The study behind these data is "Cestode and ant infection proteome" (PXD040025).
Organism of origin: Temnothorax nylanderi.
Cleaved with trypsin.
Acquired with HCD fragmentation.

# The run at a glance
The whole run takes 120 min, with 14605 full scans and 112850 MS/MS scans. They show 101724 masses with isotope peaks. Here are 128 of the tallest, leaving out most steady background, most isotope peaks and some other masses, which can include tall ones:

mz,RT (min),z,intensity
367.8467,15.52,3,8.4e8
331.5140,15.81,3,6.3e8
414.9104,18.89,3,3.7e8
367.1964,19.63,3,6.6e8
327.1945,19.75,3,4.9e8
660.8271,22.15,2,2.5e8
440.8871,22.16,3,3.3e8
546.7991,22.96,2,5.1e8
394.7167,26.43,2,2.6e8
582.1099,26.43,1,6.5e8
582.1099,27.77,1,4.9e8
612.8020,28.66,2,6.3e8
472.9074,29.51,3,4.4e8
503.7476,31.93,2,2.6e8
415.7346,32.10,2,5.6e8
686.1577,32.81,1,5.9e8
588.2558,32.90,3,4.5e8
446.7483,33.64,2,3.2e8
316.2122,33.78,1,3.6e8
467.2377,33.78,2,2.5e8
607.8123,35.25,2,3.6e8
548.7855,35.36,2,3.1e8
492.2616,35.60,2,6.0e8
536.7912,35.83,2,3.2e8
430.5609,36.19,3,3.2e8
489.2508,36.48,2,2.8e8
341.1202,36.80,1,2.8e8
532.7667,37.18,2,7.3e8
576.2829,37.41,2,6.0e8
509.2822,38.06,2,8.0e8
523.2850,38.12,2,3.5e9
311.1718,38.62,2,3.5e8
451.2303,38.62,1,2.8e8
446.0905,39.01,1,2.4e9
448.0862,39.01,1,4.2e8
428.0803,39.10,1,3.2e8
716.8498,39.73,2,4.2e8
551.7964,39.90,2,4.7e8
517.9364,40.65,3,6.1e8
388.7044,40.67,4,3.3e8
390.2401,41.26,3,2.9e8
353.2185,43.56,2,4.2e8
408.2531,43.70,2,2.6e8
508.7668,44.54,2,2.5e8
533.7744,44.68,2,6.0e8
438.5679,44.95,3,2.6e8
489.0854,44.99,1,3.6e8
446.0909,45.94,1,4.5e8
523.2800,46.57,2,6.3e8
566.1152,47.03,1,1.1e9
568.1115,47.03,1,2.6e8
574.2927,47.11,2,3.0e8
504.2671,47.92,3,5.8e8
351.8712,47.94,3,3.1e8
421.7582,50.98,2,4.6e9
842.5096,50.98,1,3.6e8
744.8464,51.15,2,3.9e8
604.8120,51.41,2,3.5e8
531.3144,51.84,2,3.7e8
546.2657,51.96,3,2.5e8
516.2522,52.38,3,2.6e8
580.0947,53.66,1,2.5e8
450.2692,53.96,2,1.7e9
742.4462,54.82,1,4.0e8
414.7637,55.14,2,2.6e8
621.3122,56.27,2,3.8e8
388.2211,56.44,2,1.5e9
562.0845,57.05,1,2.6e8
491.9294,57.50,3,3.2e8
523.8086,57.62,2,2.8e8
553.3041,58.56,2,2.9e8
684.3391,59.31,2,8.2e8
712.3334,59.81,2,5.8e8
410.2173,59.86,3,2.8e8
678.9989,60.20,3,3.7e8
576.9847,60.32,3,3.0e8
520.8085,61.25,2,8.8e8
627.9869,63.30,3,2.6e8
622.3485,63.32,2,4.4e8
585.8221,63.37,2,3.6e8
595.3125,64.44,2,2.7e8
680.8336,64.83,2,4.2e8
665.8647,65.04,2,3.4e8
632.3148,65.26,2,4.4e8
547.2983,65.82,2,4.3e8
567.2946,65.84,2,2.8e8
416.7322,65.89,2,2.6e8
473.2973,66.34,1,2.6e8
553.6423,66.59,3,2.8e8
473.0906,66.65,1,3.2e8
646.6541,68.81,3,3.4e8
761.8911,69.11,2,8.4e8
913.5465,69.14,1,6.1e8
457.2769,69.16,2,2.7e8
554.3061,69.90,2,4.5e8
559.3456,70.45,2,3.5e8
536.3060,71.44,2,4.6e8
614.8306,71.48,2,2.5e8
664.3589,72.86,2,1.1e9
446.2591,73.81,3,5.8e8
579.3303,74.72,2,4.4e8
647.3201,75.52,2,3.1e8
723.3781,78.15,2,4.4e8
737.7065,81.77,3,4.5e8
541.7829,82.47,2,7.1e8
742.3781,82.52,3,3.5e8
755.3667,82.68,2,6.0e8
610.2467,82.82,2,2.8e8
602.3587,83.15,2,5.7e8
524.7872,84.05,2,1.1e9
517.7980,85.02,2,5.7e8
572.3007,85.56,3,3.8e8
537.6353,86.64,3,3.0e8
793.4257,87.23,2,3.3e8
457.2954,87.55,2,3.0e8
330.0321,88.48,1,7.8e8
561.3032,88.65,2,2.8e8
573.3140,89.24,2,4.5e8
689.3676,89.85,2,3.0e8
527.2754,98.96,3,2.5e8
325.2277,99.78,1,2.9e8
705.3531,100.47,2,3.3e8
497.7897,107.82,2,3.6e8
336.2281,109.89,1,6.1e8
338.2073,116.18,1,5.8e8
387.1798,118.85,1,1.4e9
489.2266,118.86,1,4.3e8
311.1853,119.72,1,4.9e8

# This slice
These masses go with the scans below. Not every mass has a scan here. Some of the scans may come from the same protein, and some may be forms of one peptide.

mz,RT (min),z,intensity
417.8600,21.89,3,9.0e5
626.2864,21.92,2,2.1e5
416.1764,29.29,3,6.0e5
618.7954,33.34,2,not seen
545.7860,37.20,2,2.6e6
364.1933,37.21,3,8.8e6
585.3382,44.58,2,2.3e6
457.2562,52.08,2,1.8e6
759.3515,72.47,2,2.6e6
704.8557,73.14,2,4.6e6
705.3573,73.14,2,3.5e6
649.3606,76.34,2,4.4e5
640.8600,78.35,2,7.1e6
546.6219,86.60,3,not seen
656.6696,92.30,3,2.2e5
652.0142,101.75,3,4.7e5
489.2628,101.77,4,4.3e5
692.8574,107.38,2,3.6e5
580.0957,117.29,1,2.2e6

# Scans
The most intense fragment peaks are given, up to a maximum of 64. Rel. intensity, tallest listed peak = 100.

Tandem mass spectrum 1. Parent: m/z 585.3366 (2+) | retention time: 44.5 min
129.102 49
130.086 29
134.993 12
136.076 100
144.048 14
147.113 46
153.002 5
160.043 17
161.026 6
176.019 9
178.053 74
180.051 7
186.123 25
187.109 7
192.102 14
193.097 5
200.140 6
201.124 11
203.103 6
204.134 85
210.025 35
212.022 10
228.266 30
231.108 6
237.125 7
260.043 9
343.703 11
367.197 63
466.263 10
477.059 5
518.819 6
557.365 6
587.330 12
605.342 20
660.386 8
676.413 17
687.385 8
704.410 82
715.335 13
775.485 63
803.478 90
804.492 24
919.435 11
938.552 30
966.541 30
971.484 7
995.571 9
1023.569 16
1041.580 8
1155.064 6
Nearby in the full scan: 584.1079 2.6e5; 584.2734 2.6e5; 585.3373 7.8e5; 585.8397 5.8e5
Top candidate: RIYATVVYGK
ID confidence: near certain
Other possibilities: none close
Interpreted peaks:
  136.076 imm. Y
  803.478 b7
  204.134 y2
  704.410 b6
  775.485 a7
  367.197 y3
  129.102 y1-18
  147.113 y1
  938.552 a8
  966.541 b8
  130.086 y1-17
  186.123 y2-18
  605.342 b5
  676.413 a6
  1023.569 b9
  587.330 b5-18
  201.124 internal TV
  343.703 b6-18(2+)
  466.263 y4
  995.571 a9
  687.385 b6-17
  187.109 y2-17

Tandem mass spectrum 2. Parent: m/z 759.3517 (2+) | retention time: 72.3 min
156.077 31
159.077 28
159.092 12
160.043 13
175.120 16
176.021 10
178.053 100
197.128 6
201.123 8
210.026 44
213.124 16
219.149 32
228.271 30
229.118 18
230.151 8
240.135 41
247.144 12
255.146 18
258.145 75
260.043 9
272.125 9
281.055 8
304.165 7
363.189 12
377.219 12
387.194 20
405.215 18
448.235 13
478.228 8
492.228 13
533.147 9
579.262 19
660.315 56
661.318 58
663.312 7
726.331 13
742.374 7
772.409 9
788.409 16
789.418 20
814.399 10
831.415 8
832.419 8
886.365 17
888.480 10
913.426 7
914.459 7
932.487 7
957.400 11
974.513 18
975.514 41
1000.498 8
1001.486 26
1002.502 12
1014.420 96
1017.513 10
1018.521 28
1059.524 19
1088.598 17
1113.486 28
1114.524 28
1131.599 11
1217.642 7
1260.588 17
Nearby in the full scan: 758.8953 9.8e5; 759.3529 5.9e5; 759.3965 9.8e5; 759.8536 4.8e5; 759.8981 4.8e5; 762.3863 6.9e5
Top candidate: TGVFVGAC(+57.02)FSESEK
ID confidence: near certain
Other possibilities: none close
Interpreted peaks:
  1014.420 y9
  258.145 b3
  240.135 b3-18
  159.077 b2
  1113.486 y10
  579.262 y5
  405.215 b4
  886.365 y7
  726.331 y6
  492.228 y4
  377.219 a4
  363.189 y3
  957.400 y8
  230.151 a3
  304.165 internal GVF

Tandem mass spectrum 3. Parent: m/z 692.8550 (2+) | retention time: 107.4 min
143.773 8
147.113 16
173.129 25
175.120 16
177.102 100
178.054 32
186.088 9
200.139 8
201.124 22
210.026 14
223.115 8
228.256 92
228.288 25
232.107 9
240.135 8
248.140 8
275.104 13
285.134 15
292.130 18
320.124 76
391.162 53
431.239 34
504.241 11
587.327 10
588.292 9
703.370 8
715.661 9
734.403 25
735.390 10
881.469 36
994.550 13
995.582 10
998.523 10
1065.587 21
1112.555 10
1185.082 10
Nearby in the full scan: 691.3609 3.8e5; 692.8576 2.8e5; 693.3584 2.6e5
Top candidate: (+57.02)-FDALFFGVHFK
ID confidence: likely
Other possibilities: none close
Interpreted peaks:
  177.102 a1
  320.124 b2
  391.162 b3
  881.469 y7
  431.239 y3
  734.403 y6
  1065.587 y9
  292.130 a2
  147.113 y1
  285.134 internal HF
  994.550 y8
  504.241 b4
  587.327 y5

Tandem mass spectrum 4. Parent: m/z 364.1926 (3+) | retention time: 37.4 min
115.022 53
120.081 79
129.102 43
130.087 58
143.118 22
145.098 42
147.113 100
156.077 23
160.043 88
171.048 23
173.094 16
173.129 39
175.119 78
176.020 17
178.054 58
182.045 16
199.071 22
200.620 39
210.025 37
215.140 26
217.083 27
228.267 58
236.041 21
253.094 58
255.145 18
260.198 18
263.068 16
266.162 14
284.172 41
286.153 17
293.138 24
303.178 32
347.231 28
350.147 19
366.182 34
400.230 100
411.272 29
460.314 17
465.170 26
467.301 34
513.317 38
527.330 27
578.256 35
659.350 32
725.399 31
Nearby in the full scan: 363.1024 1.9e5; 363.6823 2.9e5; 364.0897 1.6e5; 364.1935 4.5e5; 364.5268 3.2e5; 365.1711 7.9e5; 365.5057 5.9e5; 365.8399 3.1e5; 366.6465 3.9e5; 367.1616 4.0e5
Top candidate: LDHPDIPQR
ID confidence: near certain
Other possibilities: none close
Interpreted peaks:
  400.230 y3
  175.119 y1
  200.620 y3(2+)
  513.317 y4
  578.256 b5
  366.182 b3
  303.178 y2
  725.399 y6
  350.147 internal DHP
  286.153 y2-17

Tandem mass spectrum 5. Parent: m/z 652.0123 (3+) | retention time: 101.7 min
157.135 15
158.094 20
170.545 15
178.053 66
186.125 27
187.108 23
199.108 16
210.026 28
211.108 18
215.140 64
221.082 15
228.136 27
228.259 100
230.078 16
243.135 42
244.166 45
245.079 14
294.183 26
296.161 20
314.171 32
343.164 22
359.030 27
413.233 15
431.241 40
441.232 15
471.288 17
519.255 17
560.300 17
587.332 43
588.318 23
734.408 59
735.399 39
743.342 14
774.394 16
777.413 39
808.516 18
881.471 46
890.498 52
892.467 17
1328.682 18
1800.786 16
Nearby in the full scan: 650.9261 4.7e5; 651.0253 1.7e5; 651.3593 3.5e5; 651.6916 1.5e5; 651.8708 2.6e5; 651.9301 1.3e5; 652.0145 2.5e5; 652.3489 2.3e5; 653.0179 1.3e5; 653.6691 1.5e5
Top candidate: INDVGKFDALFFGVHFK
ID confidence: near certain
Other possibilities: none close
Interpreted peaks:
  734.408 y6
  881.471 y7
  587.332 y5
  431.241 y3
  228.136 b2
  294.183 y2
  343.164 b3
  211.108 b2-17
  413.233 y3-18
  441.232 y7(2+)

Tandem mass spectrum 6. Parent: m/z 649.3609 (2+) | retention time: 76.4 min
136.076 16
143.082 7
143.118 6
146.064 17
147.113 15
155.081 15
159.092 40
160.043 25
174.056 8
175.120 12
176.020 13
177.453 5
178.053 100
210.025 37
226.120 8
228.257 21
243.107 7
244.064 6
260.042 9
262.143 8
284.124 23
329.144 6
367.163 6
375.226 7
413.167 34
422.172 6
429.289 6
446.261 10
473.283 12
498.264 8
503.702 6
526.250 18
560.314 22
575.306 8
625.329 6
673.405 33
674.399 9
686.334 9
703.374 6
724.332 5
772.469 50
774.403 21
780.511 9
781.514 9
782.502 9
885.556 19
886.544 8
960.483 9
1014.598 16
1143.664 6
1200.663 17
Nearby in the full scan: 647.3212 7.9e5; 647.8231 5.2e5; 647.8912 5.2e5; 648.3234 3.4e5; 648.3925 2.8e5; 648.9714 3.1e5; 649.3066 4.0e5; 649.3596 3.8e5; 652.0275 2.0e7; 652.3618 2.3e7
Top candidate: PGEEIVISGIAGR
ID confidence: near certain
Other possibilities: none close
Interpreted peaks:
  772.469 y8
  413.167 b4
  673.405 y7
  284.124 b3
  560.314 y6
  885.556 y9
  526.250 b5
  1200.663 y12
  1014.598 y10
  155.081 b2
  473.283 y5
  175.120 y1
  625.329 b6

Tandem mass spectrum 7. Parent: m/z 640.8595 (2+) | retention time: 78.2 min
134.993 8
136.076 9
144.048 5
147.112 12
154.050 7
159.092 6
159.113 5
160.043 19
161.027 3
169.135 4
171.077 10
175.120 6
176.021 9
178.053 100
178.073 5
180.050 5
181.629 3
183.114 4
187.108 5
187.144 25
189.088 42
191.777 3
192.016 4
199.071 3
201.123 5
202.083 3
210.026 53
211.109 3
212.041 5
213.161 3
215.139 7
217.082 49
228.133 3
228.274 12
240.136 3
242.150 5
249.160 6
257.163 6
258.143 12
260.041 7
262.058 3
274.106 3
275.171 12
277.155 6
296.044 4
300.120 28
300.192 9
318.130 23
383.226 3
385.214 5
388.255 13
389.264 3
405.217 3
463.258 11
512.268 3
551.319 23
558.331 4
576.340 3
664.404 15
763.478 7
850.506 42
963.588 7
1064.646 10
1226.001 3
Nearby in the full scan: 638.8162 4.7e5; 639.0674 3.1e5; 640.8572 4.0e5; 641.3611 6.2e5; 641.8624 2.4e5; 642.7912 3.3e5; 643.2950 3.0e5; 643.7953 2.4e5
Top candidate: SETISVIYLQK
ID confidence: near certain
Other possibilities: none close
Interpreted peaks:
  217.082 b2
  850.506 y7
  189.088 a2
  300.120 b3-18
  187.144 internal TI-28
  551.319 y4
  318.130 b3
  664.404 y5
  388.255 y3
  147.112 y1
  258.143 y2-17
  275.171 y2
  463.258 internal SVIY
  300.192 internal ISV
  136.076 imm. Y
  963.588 y8
  763.478 y6
  215.139 internal TI
  257.163 y2-18
  249.160 internal IY-28
  277.155 internal IY
  242.150 internal LQ
  201.123 internal IS
  187.108 internal SV
  159.113 internal SV-28
  183.114 internal IS-18
  213.161 internal VI
  199.071 b2-18

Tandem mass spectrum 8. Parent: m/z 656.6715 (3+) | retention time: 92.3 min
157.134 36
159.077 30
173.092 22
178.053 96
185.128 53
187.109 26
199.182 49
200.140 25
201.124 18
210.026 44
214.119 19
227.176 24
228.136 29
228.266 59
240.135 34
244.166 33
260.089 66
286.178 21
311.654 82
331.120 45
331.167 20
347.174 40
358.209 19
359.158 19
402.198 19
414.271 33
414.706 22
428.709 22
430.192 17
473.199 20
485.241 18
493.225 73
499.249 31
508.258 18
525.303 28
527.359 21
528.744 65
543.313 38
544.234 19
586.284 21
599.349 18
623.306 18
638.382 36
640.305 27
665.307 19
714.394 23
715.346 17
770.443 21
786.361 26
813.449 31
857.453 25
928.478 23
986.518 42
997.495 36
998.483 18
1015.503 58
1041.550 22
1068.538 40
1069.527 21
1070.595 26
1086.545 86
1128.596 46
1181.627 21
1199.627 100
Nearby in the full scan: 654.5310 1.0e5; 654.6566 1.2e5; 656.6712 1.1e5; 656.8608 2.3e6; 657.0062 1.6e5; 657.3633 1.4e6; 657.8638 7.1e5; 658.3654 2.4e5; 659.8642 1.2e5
Top candidate: M(+15.99)LLE(-18.01)HAYEAVVDAGINPK
ID confidence: likely
Other possibilities: M(+15.99)LLEHAYE(-18.01)AVVDAGINPK [long shot]
The peaks do not settle the modification site.
Interpreted peaks (top candidate):
  311.654 b5(2+)
  493.225 b8(2+)
  528.744 b9(2+)
  347.174 b6(2+)
  244.166 y2
  813.449 y8
  428.709 b7(2+)
  358.209 y3
  485.241 b4
  599.349 y6

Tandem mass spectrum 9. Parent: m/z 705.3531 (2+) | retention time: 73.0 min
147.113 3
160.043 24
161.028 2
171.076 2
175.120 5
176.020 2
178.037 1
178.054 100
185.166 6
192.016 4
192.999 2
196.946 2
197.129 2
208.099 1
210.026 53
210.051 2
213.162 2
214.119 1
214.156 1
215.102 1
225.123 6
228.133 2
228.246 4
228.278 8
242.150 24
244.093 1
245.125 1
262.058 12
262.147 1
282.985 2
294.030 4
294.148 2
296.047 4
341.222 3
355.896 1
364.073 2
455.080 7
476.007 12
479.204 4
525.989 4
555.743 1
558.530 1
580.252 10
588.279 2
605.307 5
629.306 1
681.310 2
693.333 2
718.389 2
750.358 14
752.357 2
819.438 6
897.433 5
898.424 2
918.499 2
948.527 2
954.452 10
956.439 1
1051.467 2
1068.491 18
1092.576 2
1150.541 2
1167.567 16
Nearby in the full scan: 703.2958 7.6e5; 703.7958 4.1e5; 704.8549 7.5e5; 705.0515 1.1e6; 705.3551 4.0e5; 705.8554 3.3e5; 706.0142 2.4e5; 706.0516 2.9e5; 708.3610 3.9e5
Top candidate: LQVNGFGITGC(+57.02)SR with an M+1 precursor
ID confidence: near certain
Other possibilities: none close
Interpreted peaks:
  242.150 b2
  1068.491 y10
  1167.567 y11
  750.358 y7
  580.252 y5
  954.452 y9
  225.123 b2-17
  175.120 y1
  897.433 y8
  479.204 y4
  341.222 b3
  1150.541 y11-17
  693.333 y6
  1051.467 y10-17
  245.125 y2-17
  262.147 y2
  214.156 a2

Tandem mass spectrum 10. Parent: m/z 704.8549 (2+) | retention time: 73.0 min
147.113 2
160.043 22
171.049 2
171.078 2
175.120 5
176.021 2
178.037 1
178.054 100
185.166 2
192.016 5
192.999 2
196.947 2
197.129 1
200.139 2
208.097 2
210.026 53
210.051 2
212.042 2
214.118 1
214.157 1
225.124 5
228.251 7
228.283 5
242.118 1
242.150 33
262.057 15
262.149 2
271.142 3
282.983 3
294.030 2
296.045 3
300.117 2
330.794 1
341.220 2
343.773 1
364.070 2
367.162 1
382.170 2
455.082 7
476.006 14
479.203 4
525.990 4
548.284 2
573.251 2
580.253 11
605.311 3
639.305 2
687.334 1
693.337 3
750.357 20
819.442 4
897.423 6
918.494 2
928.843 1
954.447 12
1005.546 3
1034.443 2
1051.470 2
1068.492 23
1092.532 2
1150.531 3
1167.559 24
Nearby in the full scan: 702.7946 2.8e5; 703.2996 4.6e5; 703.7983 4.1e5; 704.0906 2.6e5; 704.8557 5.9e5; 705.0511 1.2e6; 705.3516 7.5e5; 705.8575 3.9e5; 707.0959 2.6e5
Top candidate: LQVNGFGITGC(+57.02)SR
ID confidence: near certain
Other possibilities: none close
Interpreted peaks:
  242.150 b2
  1167.559 y11
  1068.492 y10
  750.357 y7
  954.447 y9
  580.253 y5
  897.423 y8
  175.120 y1
  225.124 b2-17
  479.203 y4
  1150.531 y11-17
  693.337 y6
  271.142 internal VNG
  1051.470 y10-17
  262.149 y2
  639.305 y12-18(2+)
  341.220 b3
  214.157 a2

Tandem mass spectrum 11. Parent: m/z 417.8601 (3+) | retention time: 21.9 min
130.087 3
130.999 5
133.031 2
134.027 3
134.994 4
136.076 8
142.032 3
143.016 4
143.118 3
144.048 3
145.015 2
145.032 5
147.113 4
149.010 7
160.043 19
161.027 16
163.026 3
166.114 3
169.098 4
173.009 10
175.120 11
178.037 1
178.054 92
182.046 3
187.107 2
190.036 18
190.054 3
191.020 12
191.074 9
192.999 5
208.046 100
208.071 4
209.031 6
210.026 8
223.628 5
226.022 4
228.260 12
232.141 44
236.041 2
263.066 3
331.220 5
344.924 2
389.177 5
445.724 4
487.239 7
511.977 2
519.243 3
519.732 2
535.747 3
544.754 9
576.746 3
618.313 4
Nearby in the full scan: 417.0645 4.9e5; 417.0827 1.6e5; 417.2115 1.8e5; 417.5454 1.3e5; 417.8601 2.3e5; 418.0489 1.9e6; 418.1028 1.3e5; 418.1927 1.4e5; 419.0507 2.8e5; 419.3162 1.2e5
Top candidate: VDM(+15.99)ITDDDRR
ID confidence: very likely
Other possibilities: none close
Interpreted peaks:
  175.120 y1
  544.754 y9-64(2+)
  487.239 y8-64(2+)
  389.177 y6(2+)
  223.628 y3(2+)
  331.220 y2
  445.724 y7(2+)
  519.243 y8(2+)
  166.114 y2(2+)
  576.746 y9(2+)
  187.107 a2

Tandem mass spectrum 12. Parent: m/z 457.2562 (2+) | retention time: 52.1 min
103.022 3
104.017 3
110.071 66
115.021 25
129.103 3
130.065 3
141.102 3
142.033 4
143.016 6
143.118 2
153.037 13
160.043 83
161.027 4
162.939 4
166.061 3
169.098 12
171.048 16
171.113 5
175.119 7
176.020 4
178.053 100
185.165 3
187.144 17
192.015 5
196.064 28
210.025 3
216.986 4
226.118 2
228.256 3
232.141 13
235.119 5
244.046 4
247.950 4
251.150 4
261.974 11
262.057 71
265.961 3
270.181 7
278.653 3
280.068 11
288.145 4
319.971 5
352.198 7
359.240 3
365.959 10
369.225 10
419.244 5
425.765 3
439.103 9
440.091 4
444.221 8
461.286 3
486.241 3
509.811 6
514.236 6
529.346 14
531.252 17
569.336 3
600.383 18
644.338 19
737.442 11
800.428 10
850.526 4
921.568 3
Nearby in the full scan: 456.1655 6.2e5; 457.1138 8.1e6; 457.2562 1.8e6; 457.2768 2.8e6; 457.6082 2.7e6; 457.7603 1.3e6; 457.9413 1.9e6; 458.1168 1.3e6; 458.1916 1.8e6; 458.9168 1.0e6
Top candidate: LGVLSPDGR
ID confidence: very likely
Other possibilities: none close
Interpreted peaks:
  644.338 y6
  531.252 y5
  232.141 y2
  800.428 y8
  444.221 y4
  175.119 y1
  270.181 b3
  171.113 b2
  143.118 a2
Looks chimeric with: TLHPAIHAGILAR (3+, m/z 457.27): b3 352.198, y3 359.240, y5 529.346, y6 600.383, y7 737.442, y8 850.526, y9 921.568

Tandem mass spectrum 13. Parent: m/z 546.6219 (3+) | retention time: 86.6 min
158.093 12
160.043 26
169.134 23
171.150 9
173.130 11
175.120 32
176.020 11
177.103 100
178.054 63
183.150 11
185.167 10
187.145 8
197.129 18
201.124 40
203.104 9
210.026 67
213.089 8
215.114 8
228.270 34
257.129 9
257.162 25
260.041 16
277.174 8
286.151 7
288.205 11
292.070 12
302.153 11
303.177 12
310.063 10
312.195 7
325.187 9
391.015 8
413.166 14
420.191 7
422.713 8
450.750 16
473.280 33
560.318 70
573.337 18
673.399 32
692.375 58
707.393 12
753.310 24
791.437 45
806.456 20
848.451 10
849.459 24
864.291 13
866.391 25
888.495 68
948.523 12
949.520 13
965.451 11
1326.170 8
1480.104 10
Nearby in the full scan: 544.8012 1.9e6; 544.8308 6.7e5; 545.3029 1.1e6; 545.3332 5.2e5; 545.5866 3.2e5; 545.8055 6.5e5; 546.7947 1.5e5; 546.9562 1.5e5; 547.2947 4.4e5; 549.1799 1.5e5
Top candidate: (+43.01)-APEPGEEIVISGIAGR
ID confidence: long shot
Other possibilities: none close
Interpreted peaks:
  560.318 y6
  473.280 y5
  673.399 y7
  175.120 y1
  866.391 b8
  753.310 b7
  413.166 internal EPGE
  303.177 y3
  158.093 y1-17
  965.451 b9
  215.114 y2-17
  286.151 y3-17
  420.191 b4-18

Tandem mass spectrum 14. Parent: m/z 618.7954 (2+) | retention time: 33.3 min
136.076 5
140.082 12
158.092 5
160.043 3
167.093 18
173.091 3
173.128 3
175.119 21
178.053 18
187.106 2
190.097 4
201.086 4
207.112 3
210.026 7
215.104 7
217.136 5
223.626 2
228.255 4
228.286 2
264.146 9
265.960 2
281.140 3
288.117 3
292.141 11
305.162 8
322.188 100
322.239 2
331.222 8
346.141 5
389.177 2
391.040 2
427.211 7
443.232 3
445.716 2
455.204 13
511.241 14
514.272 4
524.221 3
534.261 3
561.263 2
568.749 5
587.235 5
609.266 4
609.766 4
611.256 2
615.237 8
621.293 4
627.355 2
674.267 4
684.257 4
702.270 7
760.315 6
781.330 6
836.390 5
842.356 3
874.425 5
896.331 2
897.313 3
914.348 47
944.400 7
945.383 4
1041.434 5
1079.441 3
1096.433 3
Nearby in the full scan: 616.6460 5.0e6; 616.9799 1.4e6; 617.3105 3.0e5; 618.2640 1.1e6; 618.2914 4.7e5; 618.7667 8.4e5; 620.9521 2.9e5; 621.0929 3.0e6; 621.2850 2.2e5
Top candidate: VDMITDDDRR with an M+1 precursor
ID confidence: very likely
Other possibilities: none close
Interpreted peaks:
  175.119 y1
  511.241 y8(2+)
  331.222 y2
  215.104 b2
  760.315 y6-17
  158.092 y1-17
  346.141 b3
  568.749 y9(2+)
  609.766 precursor-17(2+)
  561.263 y4
  445.716 y7(2+)
  187.106 a2
  389.177 y6(2+)

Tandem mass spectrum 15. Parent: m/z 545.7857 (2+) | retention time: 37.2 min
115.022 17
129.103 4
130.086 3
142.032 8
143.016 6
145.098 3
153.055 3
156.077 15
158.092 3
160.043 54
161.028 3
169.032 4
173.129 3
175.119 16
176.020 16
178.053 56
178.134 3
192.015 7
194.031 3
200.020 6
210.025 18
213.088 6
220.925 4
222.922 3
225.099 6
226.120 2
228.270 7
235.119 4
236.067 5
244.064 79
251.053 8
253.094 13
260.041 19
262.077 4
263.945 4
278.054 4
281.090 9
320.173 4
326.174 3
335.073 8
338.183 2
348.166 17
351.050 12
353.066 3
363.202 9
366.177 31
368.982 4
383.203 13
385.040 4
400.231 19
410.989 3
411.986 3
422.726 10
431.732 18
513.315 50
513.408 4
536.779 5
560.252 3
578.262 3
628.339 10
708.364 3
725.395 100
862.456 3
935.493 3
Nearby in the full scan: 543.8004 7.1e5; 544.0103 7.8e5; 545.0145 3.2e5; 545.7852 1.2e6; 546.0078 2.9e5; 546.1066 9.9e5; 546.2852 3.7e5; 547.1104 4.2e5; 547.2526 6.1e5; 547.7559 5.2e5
The same neutral mass as scan 4, at another charge and at about the same time. The peaks in common include that scan's b3, b5, y1, y3, y4 and y6.
Top candidate: LDHPDIPQR
ID confidence: near certain
Other possibilities: none close
Interpreted peaks:
  725.395 y6
  513.315 y4
  366.177 b3
  400.231 y3
  431.732 y7(2+)
  348.166 b3-18
  175.119 y1
  383.203 y3-17
  253.094 internal DH
  628.339 y5
  422.726 y7-18(2+)
  363.202 y6(2+)
  225.099 internal DH-28
  213.088 internal PD
  536.779 precursor-18(2+)
  235.119 internal HP
  560.252 b5-18
  708.364 y6-17
  326.174 internal PDI
  158.092 y1-17
  578.262 b5
  862.456 y7
  226.120 internal PQ
  338.183 a3

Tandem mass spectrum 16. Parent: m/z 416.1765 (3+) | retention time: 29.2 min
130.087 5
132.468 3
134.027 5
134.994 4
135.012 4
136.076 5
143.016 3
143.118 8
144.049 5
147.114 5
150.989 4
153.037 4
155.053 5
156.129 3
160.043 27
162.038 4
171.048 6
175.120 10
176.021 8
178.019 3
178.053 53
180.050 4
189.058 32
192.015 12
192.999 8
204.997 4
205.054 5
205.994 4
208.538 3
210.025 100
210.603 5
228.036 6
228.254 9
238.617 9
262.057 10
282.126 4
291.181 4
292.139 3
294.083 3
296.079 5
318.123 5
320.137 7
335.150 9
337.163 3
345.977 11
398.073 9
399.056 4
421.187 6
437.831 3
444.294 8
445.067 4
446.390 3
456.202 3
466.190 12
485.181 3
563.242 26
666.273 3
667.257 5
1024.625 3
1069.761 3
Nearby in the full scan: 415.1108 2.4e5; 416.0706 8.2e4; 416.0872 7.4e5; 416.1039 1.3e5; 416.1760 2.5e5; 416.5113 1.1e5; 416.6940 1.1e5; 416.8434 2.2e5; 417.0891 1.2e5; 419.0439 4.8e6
Top candidate: QAHTMDPMC(+57.02)R
ID confidence: very likely
Other possibilities: none close
Interpreted peaks:
  563.242 y4
  466.190 y3
  175.120 y1
  335.150 y2
  320.137 b3-17
  421.187 b4-17
  210.603 b4-18(2+)
  667.257 b6-17
  318.123 y2-17
  282.126 y4(2+)
  666.273 b6-18
  337.163 b3

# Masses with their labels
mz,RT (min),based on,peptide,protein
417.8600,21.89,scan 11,VDM(+15.99)ITDDDRR,Fatty acid synthase (A0A6J1QTV7)
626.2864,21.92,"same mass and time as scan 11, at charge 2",VDM(+15.99)ITDDDRR,Fatty acid synthase (A0A6J1QTV7)
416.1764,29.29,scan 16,QAHTMDPMC(+57.02)R,Fatty acid synthase (A0A6J1QTV7)
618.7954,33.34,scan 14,VDMITDDDRR with an M+1 precursor,Fatty acid synthase (A0A6J1QTV7)
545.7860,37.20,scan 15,LDHPDIPQR,Fatty acid synthase (A0A6J1QTV7)
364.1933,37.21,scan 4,LDHPDIPQR,Fatty acid synthase (A0A6J1QTV7)
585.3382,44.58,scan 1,RIYATVVYGK,Fatty acid synthase (A0A6J1QTV7)
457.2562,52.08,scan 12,LGVLSPDGR,Fatty acid synthase (A0A6J1QTV7)
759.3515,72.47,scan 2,TGVFVGAC(+57.02)FSESEK,Fatty acid synthase (A0A6J1QTV7)
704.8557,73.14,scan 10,LQVNGFGITGC(+57.02)SR,Fatty acid synthase (A0A6J1QTV7)
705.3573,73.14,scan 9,LQVNGFGITGC(+57.02)SR with an M+1 precursor,Fatty acid synthase (A0A6J1QTV7)
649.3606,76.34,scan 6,PGEEIVISGIAGR,Fatty acid synthase (A0A6J1QTV7)
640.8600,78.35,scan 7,SETISVIYLQK,Fatty acid synthase (A0A6J1QTV7)
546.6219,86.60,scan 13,(+43.01)-APEPGEEIVISGIAGR (only a guess),"Fatty acid synthase (A0A6J1QTV7), if the peptide is right"
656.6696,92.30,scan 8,M(+15.99)LLE(-18.01)HAYEAVVDAGINPK (site uncertain),Fatty acid synthase (A0A6J1QTV7)
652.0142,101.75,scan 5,INDVGKFDALFFGVHFK,Fatty acid synthase (A0A6J1QTV7)
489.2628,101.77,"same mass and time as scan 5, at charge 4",INDVGKFDALFFGVHFK,Fatty acid synthase (A0A6J1QTV7)
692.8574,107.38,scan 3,(+57.02)-FDALFFGVHFK (uncertain),"Fatty acid synthase (A0A6J1QTV7), if the peptide is right"
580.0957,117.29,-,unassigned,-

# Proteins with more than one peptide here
- Scans 1, 2, 4, 5, 6, 7, 8, 9, 10, 11, 12, 14, 15 and 16: 11 peptides of Fatty acid synthase (LOC112463257, A0A6J1QTV7, Temnothorax curvispinosus). These scans cover residues 16-28, 46-55, 58-66, 70-114, 121-134, 141-153, 219-227, 241-251 and 257-266 of its 2411 residues. Scans 3 and 13 may belong here too.